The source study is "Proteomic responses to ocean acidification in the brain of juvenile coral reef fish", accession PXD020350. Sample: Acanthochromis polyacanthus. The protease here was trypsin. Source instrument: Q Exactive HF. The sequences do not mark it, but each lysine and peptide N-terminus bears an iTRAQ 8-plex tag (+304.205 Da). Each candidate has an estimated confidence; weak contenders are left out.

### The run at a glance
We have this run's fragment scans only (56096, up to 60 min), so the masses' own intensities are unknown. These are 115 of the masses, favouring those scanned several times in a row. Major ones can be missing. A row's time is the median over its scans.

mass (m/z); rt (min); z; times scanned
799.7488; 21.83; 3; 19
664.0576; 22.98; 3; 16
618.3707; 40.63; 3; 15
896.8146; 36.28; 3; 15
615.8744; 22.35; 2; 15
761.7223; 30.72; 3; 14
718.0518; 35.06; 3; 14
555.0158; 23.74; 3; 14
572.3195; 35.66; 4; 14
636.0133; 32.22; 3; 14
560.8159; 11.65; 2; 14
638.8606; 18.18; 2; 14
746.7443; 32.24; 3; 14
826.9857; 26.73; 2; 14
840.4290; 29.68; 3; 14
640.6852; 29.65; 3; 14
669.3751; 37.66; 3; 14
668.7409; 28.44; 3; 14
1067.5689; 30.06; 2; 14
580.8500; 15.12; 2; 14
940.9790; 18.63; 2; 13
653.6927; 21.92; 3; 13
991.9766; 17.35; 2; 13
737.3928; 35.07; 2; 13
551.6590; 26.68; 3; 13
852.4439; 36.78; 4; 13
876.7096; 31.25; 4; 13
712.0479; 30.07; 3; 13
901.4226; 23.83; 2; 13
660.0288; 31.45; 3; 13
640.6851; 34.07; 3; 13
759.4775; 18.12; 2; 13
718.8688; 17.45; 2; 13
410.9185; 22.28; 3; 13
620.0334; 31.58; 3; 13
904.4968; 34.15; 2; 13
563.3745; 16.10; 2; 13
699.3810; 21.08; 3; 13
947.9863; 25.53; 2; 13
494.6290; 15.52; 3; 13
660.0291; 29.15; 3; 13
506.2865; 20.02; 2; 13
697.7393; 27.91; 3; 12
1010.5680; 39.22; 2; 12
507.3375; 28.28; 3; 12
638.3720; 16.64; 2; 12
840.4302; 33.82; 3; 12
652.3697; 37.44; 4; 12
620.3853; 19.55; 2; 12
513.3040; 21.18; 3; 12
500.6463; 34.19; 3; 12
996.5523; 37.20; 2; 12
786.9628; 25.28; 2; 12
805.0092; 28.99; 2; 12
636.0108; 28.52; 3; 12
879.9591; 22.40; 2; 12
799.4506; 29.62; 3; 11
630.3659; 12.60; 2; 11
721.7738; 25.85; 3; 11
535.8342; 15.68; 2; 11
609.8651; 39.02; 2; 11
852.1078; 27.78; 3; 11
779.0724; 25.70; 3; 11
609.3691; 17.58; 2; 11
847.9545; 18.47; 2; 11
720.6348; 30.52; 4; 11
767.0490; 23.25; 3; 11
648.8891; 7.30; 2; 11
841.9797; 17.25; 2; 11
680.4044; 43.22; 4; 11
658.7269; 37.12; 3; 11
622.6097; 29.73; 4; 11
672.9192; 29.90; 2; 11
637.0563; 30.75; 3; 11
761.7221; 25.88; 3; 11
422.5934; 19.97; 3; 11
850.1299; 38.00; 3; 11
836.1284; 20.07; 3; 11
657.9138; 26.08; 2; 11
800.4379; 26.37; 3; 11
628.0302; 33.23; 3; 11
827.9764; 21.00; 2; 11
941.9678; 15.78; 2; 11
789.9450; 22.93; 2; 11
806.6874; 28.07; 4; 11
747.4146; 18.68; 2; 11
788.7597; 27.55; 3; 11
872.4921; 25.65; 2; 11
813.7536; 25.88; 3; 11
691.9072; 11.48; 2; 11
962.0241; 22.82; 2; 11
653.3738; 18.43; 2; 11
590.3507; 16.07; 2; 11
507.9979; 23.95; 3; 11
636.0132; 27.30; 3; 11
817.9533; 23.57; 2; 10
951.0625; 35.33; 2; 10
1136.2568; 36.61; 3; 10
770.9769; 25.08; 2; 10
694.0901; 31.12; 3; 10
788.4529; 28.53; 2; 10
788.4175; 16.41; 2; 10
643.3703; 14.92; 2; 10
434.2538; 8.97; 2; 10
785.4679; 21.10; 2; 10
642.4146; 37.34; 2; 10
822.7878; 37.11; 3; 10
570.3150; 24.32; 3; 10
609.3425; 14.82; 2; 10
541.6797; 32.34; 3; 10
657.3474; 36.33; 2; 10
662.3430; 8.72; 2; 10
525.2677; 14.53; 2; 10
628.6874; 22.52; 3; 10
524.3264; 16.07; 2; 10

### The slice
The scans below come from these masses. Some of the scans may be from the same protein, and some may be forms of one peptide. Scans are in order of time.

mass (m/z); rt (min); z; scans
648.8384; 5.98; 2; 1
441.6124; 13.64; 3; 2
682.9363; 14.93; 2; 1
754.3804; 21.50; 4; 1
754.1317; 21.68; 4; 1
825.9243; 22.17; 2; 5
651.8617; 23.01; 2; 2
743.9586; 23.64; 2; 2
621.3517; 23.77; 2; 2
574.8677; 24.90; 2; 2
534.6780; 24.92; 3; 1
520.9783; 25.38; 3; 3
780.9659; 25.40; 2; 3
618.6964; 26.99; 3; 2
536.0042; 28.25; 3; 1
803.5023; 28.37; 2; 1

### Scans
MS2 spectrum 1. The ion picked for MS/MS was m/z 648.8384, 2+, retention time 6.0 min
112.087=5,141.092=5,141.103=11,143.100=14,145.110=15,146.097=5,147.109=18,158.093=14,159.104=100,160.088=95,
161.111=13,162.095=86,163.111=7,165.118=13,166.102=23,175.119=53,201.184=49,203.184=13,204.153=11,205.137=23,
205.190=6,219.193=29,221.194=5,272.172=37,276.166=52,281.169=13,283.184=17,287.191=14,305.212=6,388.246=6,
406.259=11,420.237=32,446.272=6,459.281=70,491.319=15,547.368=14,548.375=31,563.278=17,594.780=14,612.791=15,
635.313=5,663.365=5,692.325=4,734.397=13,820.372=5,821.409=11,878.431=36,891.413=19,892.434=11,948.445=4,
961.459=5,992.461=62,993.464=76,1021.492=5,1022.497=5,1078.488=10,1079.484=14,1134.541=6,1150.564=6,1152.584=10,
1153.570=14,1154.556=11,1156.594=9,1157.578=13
What it could be:
* TAQESAETR, very high
Ion assignments: 112.087: imm(R-NH3); 158.093: y1-NH3+; 175.119: y1+; 276.166: y2+; 305.212: cleaved tag; 406.259: b1+; 459.281: b2-H2O+; 563.278: y5+; 692.325: y6+; 734.397: b4+; 820.372: y7+; 891.413: y8+

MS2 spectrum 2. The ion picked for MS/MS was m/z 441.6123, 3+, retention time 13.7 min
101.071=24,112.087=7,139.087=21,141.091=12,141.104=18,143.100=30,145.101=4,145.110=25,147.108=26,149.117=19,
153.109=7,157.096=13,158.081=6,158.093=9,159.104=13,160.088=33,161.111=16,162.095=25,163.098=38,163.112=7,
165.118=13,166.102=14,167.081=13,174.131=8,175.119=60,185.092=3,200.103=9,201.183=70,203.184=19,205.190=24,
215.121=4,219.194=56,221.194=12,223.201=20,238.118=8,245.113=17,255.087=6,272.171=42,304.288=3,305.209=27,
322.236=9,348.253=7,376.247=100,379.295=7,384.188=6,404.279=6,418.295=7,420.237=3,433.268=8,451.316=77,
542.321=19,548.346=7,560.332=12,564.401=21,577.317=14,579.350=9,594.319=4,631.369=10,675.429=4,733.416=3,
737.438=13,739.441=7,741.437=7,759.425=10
What it could be:
* APSAQLK, very high
Ion assignments: 101.071: imm(Q); 305.209: cleaved tag; 348.253: a1+; 376.247: b1+; 384.188: internal PSAQ; 451.316: y1+; 542.321: b3-H2O+; 560.332: b3+; 564.401: y2+; 631.369: b4+; 675.429: y3-NH3+; 759.425: b5+

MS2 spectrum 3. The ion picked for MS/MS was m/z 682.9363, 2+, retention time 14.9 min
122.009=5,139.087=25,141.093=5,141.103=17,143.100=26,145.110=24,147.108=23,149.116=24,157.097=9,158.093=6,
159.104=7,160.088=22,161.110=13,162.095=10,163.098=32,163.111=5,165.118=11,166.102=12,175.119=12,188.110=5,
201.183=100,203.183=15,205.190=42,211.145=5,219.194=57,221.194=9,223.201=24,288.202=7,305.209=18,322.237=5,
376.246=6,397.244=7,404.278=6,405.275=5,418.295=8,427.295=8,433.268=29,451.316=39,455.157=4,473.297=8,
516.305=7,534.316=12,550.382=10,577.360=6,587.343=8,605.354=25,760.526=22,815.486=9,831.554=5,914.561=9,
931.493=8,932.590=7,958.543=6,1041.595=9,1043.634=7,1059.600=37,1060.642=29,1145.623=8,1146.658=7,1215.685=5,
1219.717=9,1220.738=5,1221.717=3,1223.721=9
What it could be:
* QTAPLVK, very high
Ion assignments: 305.209: cleaved tag; 405.275: a1+; 433.268: b1+; 451.316: y1+; 516.305: b2-H2O+; 534.316: b2+; 550.382: y2+; 577.360: a3+; 587.343: b3-H2O+; 605.354: b3+; 760.526: y4+; 815.486: b5+; 831.554: y5+; 914.561: b6+; 932.590: y6+

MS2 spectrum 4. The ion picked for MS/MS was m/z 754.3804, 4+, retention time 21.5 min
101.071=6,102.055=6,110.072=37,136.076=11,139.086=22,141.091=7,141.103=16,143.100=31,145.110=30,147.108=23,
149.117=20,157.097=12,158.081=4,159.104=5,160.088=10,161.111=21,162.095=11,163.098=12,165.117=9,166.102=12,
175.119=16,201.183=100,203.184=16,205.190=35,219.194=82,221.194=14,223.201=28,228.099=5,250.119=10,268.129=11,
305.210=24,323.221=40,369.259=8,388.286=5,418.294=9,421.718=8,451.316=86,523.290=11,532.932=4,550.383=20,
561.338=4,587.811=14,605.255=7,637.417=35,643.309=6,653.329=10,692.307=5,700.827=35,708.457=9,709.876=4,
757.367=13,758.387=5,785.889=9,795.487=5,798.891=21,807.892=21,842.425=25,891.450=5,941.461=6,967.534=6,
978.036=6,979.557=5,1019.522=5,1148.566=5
What it could be:
* NREWEEHDLTPSTFGDSASVK at M+1, very high
Ion assignments: 102.055: imm(E); 110.072: imm(H); 305.210: cleaved tag; 451.316: y1+; 550.383: y2+; 605.255: internal PSTFGD; 637.417: y3+; 643.309: b7++; 692.307: b8-NH3++; 700.827: b8++; 708.457: y4+; 757.367: b9++; 795.487: y5+; 798.891: b10-H2O++; 807.892: b10++; 941.461: b13-H2O++; 967.534: y7+; 1019.522: b5+; 1148.566: b6+

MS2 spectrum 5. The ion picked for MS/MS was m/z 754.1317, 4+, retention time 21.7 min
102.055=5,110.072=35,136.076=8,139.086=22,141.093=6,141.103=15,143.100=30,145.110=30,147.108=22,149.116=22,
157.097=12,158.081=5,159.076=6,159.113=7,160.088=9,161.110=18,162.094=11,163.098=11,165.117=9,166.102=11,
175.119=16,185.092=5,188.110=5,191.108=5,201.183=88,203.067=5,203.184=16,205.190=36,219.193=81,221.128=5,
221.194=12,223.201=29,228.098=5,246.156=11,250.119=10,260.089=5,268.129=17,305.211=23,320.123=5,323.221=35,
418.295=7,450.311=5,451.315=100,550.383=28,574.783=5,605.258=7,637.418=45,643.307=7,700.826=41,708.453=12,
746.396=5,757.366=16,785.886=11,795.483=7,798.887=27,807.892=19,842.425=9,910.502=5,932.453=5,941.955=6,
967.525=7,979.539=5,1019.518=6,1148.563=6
What it could be:
* NREWEEHDLTPSTFGDSASVK, very high
Ion assignments: 102.055: imm(E); 110.072: imm(H); 260.089: internal GDS; 305.211: cleaved tag; 320.123: internal FGD; 451.315: y1+; 550.383: y2+; 574.783: b6++; 605.258: internal PSTFGD; 637.418: y3+; 643.307: b7++; 700.826: b8++; 708.453: y4+; 757.366: b9++; 795.483: y5+; 798.887: b10-H2O++; 807.892: b10++; 910.502: y6+; 941.955: b13-NH3++; 967.525: y7+; 1019.518: b5+; 1148.563: b6+

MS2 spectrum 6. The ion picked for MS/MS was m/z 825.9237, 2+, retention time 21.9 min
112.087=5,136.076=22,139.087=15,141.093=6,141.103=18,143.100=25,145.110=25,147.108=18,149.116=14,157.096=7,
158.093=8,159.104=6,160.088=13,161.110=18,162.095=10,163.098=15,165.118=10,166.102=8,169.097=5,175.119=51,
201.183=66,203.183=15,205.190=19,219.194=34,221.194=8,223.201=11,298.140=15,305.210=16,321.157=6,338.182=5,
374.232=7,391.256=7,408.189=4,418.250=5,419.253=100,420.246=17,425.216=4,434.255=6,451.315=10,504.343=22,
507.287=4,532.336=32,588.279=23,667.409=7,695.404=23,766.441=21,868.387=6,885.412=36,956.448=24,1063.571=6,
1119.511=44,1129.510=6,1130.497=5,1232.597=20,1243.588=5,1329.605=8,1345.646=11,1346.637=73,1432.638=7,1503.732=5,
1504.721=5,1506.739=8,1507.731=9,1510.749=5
What it could be:
* NIYAPAEYSYR, very high
Ion assignments: 112.087: imm(R-NH3); 136.076: imm(Y); 141.103: internal AP-CO; 158.093: y1-NH3+; 169.097: internal AP; 175.119: y1+; 298.140: internal PAE; 321.157: y2-NH3+; 338.182: y2+; 408.189: y3-NH3+; 419.253: b1+; 425.216: y3+; 504.343: a2+; 532.336: b2+; 588.279: y4+; 667.409: a3+; 695.404: b3+; 766.441: b4+; 868.387: y7-NH3+; 885.412: y7+; 956.448: y8+; 1063.571: b7+; 1119.511: y9+; 1232.597: y10+

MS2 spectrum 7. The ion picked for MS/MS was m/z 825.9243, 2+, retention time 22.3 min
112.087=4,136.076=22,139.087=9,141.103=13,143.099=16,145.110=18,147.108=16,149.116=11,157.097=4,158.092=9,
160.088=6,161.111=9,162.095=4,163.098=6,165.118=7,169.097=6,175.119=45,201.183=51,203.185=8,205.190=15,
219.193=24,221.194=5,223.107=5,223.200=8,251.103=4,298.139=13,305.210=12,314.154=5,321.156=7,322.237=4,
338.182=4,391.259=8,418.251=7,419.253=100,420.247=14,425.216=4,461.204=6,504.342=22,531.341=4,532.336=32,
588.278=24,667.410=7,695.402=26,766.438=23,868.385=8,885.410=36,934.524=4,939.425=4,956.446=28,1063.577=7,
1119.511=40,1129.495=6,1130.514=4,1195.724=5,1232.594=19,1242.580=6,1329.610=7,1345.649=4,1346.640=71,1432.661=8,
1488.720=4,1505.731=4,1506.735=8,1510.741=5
The same precursor as scan 6 and at about the same time. The peaks in common include that scan's y1+, y2+, y3+, y4+, y7+, y8+, y9+ and y10+.
What it could be:
* NIYAPAEYSYR, very high
Ion assignments: 112.087: imm(R-NH3); 136.076: imm(Y); 141.103: internal AP-CO; 158.092: y1-NH3+; 169.097: internal AP; 175.119: y1+; 223.107: internal YS-CO; 251.103: internal YS; 298.139: internal PAE; 305.210: cleaved tag; 321.156: y2-NH3+; 338.182: y2+; 391.259: a1+; 419.253: b1+; 425.216: y3+; 461.204: internal PAEY; 504.342: a2+; 532.336: b2+; 588.278: y4+; 667.410: a3+; 695.402: b3+; 766.438: b4+; 868.385: y7-NH3+; 885.410: y7+; 934.524: b6+; 939.425: y8-NH3+; 956.446: y8+; 1063.577: b7+; 1119.511: y9+; 1232.594: y10+

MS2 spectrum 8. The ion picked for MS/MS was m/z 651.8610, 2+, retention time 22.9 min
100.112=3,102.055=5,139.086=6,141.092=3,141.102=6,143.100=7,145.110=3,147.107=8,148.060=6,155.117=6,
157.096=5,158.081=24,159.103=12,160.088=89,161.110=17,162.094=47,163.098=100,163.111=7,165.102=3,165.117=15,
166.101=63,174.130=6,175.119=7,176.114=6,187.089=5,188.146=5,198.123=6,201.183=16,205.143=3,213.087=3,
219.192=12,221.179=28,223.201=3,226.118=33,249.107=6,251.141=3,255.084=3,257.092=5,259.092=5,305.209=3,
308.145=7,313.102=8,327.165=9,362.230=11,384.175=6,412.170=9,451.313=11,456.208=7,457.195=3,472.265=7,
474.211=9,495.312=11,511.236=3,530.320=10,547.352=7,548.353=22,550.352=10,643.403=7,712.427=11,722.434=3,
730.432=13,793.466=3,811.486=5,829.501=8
What it could be:
* GPAISVPQTE, high
Ion assignments: 102.055: imm(E); 148.060: y1+; 249.107: y2+; 305.209: cleaved tag; 362.230: b1+; 456.208: y4-H2O+; 457.195: y4-NH3+; 474.211: y4+; 530.320: b3+; 643.403: b4+; 712.427: b5-H2O+; 730.432: b5+; 811.486: b6-H2O+; 829.501: b6+

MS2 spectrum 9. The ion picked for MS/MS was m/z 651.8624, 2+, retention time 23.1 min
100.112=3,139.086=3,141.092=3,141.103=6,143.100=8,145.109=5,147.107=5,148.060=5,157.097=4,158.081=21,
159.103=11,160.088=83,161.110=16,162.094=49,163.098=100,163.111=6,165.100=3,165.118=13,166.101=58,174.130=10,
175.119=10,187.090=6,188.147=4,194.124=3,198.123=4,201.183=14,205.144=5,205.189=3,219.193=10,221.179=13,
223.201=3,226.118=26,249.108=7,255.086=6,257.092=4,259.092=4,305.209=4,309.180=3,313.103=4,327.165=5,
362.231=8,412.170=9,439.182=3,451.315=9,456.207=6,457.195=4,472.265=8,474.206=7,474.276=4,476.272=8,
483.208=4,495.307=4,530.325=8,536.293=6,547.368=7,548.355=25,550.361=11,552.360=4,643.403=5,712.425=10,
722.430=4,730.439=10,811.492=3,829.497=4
Same precursor as scan 8 and at about the same time. Shared peaks include scan 8's b1+, b3+, b4+, b5+, b6+, y1+ and y2+.
What it could be:
* GPAISVPQTE, high
Ion assignments: 148.060: y1+; 249.108: y2+; 362.231: b1+; 456.207: y4-H2O+; 457.195: y4-NH3+; 530.325: b3+; 643.403: b4+; 712.425: b5-H2O+; 730.439: b5+; 811.492: b6-H2O+; 829.497: b6+

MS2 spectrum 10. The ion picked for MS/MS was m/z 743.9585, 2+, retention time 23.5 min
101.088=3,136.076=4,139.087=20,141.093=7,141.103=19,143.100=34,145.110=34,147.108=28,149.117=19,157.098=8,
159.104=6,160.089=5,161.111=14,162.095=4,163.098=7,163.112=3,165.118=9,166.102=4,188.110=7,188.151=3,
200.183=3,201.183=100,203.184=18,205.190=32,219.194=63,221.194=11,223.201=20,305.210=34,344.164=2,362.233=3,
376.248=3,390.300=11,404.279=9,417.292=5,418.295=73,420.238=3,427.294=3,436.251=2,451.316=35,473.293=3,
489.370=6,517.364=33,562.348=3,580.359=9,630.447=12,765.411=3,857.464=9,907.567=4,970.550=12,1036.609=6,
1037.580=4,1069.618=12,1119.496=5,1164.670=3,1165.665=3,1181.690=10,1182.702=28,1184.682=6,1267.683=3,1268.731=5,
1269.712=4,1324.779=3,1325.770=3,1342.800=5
What it could be:
* LVLNYEK, very high
Ion assignments: 136.076: imm(Y); 305.210: cleaved tag; 390.300: a1+; 418.295: b1+; 451.316: y1+; 489.370: a2+; 517.364: b2+; 562.348: y2-H2O+; 580.359: y2+; 630.447: b3+; 857.464: y4+; 970.550: y5+; 1069.618: y6+

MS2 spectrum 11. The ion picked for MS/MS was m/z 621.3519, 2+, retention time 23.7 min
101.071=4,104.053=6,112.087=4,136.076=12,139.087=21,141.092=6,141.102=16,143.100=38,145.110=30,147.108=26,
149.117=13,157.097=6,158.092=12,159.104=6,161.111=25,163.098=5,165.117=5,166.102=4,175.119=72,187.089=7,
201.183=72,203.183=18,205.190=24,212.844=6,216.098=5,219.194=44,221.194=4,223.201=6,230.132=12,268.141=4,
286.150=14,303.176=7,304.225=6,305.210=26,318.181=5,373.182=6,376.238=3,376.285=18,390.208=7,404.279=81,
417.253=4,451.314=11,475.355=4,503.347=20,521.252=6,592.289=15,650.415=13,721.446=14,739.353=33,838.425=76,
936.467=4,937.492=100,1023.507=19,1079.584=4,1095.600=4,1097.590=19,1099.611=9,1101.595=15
What it could be:
* VVFAMSQR, very high
Ion assignments: 101.071: imm(Q); 104.053: imm(M); 112.087: imm(R-NH3); 158.092: y1-NH3+; 175.119: y1+; 286.150: y2-NH3+; 303.176: y2+; 305.210: cleaved tag; 318.181: internal VFA; 373.182: y3-NH3+; 376.285: a1+; 390.208: y3+; 404.279: b1+; 475.355: a2+; 503.347: b2+; 521.252: y4+; 592.289: y5+; 650.415: b3+; 721.446: b4+; 739.353: y6+; 838.425: y7+

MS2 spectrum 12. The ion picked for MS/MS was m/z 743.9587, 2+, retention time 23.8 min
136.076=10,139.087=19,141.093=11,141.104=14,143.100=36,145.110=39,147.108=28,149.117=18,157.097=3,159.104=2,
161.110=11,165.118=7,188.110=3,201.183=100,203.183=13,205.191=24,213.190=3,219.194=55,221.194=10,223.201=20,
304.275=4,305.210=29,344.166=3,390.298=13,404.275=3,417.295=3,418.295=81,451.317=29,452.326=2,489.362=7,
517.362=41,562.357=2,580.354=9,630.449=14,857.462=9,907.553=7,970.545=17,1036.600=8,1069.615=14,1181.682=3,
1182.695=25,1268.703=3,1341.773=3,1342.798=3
Same precursor as scan 10 and at about the same time. The peaks in common include scan 10's b1+, b2+, b3+, y1+, y2+, y4+, y5+ and y6+.
What it could be:
* LVLNYEK, very high
Ion assignments: 136.076: imm(Y); 305.210: cleaved tag; 390.298: a1+; 418.295: b1+; 451.317: y1+; 489.362: a2+; 517.362: b2+; 580.354: y2+; 630.449: b3+; 857.462: y4+; 907.553: b5+; 970.545: y5+; 1036.600: b6+; 1069.615: y6+

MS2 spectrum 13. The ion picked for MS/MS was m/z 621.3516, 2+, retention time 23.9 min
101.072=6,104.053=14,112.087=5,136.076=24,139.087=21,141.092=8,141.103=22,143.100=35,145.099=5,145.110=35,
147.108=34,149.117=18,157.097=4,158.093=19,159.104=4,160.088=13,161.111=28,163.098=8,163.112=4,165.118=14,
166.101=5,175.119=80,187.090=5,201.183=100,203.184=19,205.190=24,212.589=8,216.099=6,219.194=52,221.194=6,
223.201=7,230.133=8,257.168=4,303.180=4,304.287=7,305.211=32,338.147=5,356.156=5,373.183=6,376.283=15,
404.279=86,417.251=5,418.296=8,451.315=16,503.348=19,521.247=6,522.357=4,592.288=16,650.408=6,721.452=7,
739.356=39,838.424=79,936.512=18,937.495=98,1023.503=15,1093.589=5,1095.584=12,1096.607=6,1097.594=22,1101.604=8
The same precursor as scan 11 and at about the same time. Shared peaks include that scan's b3+, b4+, y1+, y2+, y4+, y5+, y6+ and y7+.
What it could be:
* VVFAMSQR, very high
Ion assignments: 101.072: imm(Q); 104.053: imm(M); 112.087: imm(R-NH3); 158.093: y1-NH3+; 175.119: y1+; 303.180: y2+; 305.211: cleaved tag; 373.183: y3-NH3+; 376.283: a1+; 404.279: b1+; 503.348: b2+; 521.247: y4+; 592.288: y5+; 650.408: b3+; 721.452: b4+; 739.356: y6+; 838.424: y7+

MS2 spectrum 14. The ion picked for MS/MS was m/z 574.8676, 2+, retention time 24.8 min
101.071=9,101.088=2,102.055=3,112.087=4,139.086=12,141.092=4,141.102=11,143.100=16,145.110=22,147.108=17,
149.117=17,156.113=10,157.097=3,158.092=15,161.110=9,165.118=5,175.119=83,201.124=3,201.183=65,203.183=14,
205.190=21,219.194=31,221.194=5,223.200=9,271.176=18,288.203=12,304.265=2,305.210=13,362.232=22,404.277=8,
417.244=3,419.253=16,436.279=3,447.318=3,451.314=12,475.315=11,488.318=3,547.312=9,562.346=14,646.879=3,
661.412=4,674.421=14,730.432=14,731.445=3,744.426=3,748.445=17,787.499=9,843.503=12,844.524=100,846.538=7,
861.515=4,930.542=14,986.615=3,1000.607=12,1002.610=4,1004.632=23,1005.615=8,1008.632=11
What it could be:
* GLSVSILR, very high
Ion assignments: 112.087: imm(R-NH3); 158.092: y1-NH3+; 175.119: y1+; 271.176: y2-NH3+; 288.203: y2+; 305.210: cleaved tag; 362.232: b1+; 447.318: a2+; 475.315: b2+; 488.318: y4+; 562.346: b3+; 661.412: b4+; 674.421: y6+; 730.432: b5-H2O+; 748.445: b5+; 787.499: y7+; 843.503: b6-H2O+; 861.515: b6+

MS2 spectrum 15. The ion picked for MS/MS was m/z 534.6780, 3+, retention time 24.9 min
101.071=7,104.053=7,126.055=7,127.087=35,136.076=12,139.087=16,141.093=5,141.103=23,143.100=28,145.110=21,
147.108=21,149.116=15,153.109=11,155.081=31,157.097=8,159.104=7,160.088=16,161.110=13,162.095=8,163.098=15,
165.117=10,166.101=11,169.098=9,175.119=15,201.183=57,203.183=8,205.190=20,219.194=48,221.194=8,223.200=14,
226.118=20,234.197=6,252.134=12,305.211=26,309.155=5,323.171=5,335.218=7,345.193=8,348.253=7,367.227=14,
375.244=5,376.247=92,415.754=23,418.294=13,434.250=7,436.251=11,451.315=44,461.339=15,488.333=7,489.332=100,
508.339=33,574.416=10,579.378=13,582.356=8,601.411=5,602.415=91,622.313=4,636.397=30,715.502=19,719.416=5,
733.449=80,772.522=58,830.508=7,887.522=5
What it could be:
* AILLGPPGAGK, very high
Ion assignments: 127.087: internal GP-CO; 155.081: internal GP; 226.118: internal PGA; 252.134: internal GPP; 305.211: cleaved tag; 309.155: internal GPPG; 323.171: internal PPGA; 348.253: a1+; 367.227: y5++; 376.247: b1+; 415.754: y6++; 451.315: y1+; 461.339: a2+; 489.332: b2+; 508.339: y2+; 574.416: a3+; 579.378: y3+; 602.415: b3+; 636.397: y4+; 715.502: b4+; 733.449: y5+; 772.522: b5+; 830.508: y6+; 887.522: y7+

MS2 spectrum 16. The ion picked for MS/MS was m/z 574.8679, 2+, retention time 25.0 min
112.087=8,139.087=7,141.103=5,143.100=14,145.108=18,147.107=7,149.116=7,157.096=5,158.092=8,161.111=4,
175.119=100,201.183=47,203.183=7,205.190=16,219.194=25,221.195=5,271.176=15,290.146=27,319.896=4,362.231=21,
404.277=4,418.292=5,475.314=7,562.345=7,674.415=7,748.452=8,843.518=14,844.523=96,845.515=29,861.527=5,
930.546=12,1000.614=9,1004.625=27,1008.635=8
Same precursor as scan 14 and at about the same time. Shared peaks include scan 14's b1+, b2+, b3+, b5+, b6+, y1+ and y6+.
What it could be:
* GLSVSILR, very high
Ion assignments: 112.087: imm(R-NH3); 158.092: y1-NH3+; 175.119: y1+; 271.176: y2-NH3+; 362.231: b1+; 475.314: b2+; 562.345: b3+; 674.415: y6+; 748.452: b5+; 843.518: b6-H2O+; 861.527: b6+

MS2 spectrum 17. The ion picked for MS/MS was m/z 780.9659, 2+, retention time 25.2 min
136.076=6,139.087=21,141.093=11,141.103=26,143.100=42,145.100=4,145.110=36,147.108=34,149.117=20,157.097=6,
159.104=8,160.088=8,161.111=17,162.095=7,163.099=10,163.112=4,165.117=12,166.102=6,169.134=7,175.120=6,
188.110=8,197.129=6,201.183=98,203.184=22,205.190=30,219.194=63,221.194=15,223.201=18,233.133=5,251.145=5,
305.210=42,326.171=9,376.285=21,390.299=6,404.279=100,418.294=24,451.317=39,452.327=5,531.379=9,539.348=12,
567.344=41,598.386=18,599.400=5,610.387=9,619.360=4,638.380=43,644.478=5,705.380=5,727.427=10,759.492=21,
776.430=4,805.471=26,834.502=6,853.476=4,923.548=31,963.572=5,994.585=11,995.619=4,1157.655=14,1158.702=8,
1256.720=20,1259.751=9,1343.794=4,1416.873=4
What it could be:
* VYAPVEFK, very high
Ion assignments: 136.076: imm(Y); 305.210: cleaved tag; 326.171: internal PVE; 376.285: a1+; 404.279: b1+; 451.317: y1+; 539.348: a2+; 567.344: b2+; 598.386: y2+; 610.387: a3+; 638.380: b3+; 727.427: y3+; 834.502: b5+; 923.548: y5+; 994.585: y6+; 1157.655: y7+

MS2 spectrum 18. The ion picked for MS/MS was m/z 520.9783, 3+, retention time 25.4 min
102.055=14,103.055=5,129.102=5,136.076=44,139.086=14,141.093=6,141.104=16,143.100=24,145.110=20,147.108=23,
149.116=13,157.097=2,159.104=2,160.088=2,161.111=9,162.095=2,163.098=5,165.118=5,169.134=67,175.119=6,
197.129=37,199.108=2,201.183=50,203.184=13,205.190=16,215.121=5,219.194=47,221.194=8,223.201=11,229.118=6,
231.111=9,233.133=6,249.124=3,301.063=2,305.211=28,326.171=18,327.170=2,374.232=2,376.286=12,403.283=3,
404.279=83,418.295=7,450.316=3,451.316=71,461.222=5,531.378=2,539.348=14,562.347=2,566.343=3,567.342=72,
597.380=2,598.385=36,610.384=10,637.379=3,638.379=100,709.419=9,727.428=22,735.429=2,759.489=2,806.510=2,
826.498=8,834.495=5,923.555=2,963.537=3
The same neutral mass as scan 17, at another charge and at about the same time. The peaks in common include scan 17's b1+, b2+, b3+, b5+, y1+, y2+, y3+ and y5+.
What it could be:
* VYAPVEFK, very high
Ion assignments: 102.055: imm(E); 136.076: imm(Y); 169.134: internal PV-CO; 197.129: internal PV; 229.118: internal VE; 305.211: cleaved tag; 326.171: internal PVE; 376.286: a1+; 404.279: b1+; 451.316: y1+; 539.348: a2+; 567.342: b2+; 598.385: y2+; 610.384: a3+; 638.379: b3+; 709.419: y3-H2O+; 727.428: y3+; 735.429: b4+; 806.510: a5+; 826.498: y4+; 834.495: b5+; 923.555: y5+; 963.537: b6+

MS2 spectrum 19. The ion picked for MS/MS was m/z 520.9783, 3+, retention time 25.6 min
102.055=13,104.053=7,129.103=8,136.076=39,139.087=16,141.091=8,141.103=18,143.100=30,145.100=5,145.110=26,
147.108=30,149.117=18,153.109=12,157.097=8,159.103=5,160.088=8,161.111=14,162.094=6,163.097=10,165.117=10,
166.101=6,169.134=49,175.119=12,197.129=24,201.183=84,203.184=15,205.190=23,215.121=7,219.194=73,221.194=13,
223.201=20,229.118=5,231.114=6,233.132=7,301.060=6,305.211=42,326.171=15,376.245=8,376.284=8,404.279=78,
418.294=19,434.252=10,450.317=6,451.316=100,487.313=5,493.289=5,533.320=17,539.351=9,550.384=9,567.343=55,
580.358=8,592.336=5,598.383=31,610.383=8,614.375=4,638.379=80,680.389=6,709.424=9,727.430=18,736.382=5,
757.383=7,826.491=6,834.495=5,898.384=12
Same precursor as scan 18 and at about the same time. Shared peaks include that scan's b1+, b2+, b3+, b5+, y1+, y2+, y3+ and y4+.
What it could be:
* VYAPVEFK, very high
Ion assignments: 102.055: imm(E); 136.076: imm(Y); 305.211: cleaved tag; 326.171: internal PVE; 376.284: a1+; 404.279: b1+; 451.316: y1+; 539.351: a2+; 567.343: b2+; 598.383: y2+; 610.383: a3+; 638.379: b3+; 709.424: y3-H2O+; 727.430: y3+; 826.491: y4+; 834.495: b5+

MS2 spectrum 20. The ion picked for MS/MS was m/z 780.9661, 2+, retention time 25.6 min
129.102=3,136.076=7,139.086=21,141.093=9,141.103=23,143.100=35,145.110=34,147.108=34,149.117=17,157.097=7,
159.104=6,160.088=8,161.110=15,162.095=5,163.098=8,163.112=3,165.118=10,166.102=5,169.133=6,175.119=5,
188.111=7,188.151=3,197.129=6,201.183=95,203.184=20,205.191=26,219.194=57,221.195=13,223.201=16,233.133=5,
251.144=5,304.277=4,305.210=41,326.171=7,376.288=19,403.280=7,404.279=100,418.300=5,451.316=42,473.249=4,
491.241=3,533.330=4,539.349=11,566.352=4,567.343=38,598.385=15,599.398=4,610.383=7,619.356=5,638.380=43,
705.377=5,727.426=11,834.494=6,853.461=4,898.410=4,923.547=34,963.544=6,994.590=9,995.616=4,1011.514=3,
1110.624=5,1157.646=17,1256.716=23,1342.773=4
The same precursor as scan 17 and at about the same time. Recurring here: that scan's b3+, b5+, y1+, y2+, y3+, y5+, y6+ and y7+.
What it could be:
* VYAPVEFK, very high
Ion assignments: 136.076: imm(Y); 305.210: cleaved tag; 326.171: internal PVE; 376.288: a1+; 404.279: b1+; 451.316: y1+; 539.349: a2+; 567.343: b2+; 598.385: y2+; 610.383: a3+; 638.380: b3+; 727.426: y3+; 834.494: b5+; 923.547: y5+; 963.544: b6+; 994.590: y6+; 1157.646: y7+

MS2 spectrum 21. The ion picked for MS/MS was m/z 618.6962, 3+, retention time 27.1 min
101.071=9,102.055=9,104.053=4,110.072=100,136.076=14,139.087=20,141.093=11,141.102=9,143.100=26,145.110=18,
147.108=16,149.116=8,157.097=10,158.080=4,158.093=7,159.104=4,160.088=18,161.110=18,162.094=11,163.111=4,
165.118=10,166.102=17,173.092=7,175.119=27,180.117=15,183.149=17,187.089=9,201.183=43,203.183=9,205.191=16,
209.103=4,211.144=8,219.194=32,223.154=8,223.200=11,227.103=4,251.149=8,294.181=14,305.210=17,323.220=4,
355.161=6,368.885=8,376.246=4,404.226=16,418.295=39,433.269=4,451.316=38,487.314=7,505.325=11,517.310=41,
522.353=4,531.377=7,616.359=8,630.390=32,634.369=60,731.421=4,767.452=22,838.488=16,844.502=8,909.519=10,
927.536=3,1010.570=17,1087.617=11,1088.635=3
What it could be: unknown

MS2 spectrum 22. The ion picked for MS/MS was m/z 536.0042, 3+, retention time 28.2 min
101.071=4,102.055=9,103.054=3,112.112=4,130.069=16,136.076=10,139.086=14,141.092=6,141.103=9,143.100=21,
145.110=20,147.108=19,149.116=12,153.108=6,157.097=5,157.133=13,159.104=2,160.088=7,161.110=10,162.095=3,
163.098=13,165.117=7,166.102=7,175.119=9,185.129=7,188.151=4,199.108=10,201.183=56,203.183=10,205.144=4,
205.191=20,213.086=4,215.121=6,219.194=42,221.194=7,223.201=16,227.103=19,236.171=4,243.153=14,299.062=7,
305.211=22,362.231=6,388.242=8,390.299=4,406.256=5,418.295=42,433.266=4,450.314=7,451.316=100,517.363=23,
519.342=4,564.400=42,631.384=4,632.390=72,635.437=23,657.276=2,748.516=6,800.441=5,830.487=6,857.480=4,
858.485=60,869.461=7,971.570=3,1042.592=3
What it could be:
* IVDPEIALK, very high
Ion assignments: 102.055: imm(E); 157.133: internal IA-CO; 185.129: internal IA; 199.108: internal PE-CO; 213.086: internal DP; 227.103: internal PE; 305.211: cleaved tag; 390.299: a1+; 418.295: b1+; 451.316: y1+; 517.363: b2+; 564.400: y2+; 632.390: b3+; 635.437: y3+; 748.516: y4+; 830.487: a5+; 858.485: b5+; 971.570: b6+

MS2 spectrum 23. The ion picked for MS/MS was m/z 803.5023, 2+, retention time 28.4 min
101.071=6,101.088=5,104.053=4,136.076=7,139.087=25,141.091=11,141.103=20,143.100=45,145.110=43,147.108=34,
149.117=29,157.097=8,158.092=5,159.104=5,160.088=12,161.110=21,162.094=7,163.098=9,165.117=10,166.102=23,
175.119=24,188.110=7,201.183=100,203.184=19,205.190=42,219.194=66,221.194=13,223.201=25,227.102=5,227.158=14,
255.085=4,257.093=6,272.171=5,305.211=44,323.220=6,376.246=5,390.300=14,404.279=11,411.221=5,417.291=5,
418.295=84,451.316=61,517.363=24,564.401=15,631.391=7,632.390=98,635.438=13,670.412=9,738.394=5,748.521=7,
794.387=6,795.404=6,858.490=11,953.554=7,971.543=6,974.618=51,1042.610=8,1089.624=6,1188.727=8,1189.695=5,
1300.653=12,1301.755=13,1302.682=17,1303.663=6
Same neutral mass as scan 22, in a different charge state and at about the same time. Recurring here: scan 22's b1+, b2+, b3+, b5+, y1+, y2+, y3+ and y4+.
What it could be:
* IVDPEIALK, very high
Ion assignments: 305.211: cleaved tag; 390.300: a1+; 411.221: internal PEIA; 418.295: b1+; 451.316: y1+; 517.363: b2+; 564.401: y2+; 632.390: b3+; 635.438: y3+; 748.521: y4+; 858.490: b5+; 953.554: b6-H2O+; 974.618: y6+; 1042.610: b7+; 1188.727: y8+

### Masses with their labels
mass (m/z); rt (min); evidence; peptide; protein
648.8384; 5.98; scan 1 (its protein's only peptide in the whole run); TAQESAETR; Uncharacterized protein (A0A3Q1F098) (rests on one peptide)
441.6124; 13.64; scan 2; APSAQLK; AK2
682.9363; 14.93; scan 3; QTAPLVK; AK2
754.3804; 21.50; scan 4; NREWEEHDLTPSTFGDSASVK at M+1; ATPase H+ transporting accessory protein 1a (A0A3Q1G0J0)
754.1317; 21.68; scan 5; NREWEEHDLTPSTFGDSASVK; ATPase H+ transporting accessory protein 1a (A0A3Q1G0J0)
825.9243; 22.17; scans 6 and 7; NIYAPAEYSYR; ATPase H+ transporting accessory protein 1a (A0A3Q1G0J0)
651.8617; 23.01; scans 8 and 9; GPAISVPQTE; ATPase H+ transporting accessory protein 1a (A0A3Q1G0J0)
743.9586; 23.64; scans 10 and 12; LVLNYEK; ATPase H+ transporting accessory protein 1a (A0A3Q1G0J0)
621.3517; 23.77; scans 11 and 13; VVFAMSQR; ATPase H+ transporting accessory protein 1a (A0A3Q1G0J0)
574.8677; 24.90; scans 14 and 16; GLSVSILR; ATPase H+ transporting accessory protein 1a (A0A3Q1G0J0)
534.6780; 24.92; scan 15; AILLGPPGAGK; AK2
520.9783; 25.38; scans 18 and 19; VYAPVEFK; ATPase H+ transporting accessory protein 1a (A0A3Q1G0J0)
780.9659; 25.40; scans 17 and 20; VYAPVEFK; ATPase H+ transporting accessory protein 1a (A0A3Q1G0J0)
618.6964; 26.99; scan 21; no label; -
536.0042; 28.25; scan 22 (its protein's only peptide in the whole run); IVDPEIALK; Cleavage stimulation factor, 3' pre-RNA, subunit 2 (A0A3Q1EK72) (rests on one peptide)
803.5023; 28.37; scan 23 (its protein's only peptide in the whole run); IVDPEIALK; Cleavage stimulation factor, 3' pre-RNA, subunit 2 (A0A3Q1EK72) (rests on one peptide)

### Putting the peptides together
- Scans 2, 3 and 15: 3 peptides of Adenylate kinase 2, mitochondrial (AK2, A0A3Q1FGA2). These scans cover residues 2-8, 20-30 and 195-201 of its 249 residues.
- Scans 4, 5, 6, 7, 8, 9, 10, 11, 12, 13, 14, 16, 17, 18, 19 and 20: 7 peptides of ATPase H+ transporting accessory protein 1a (A0A3Q1G0J0). These scans cover residues 231-238, 251-279, 292-298, 307-314, 345-355 and 447-456 of its 456 residues.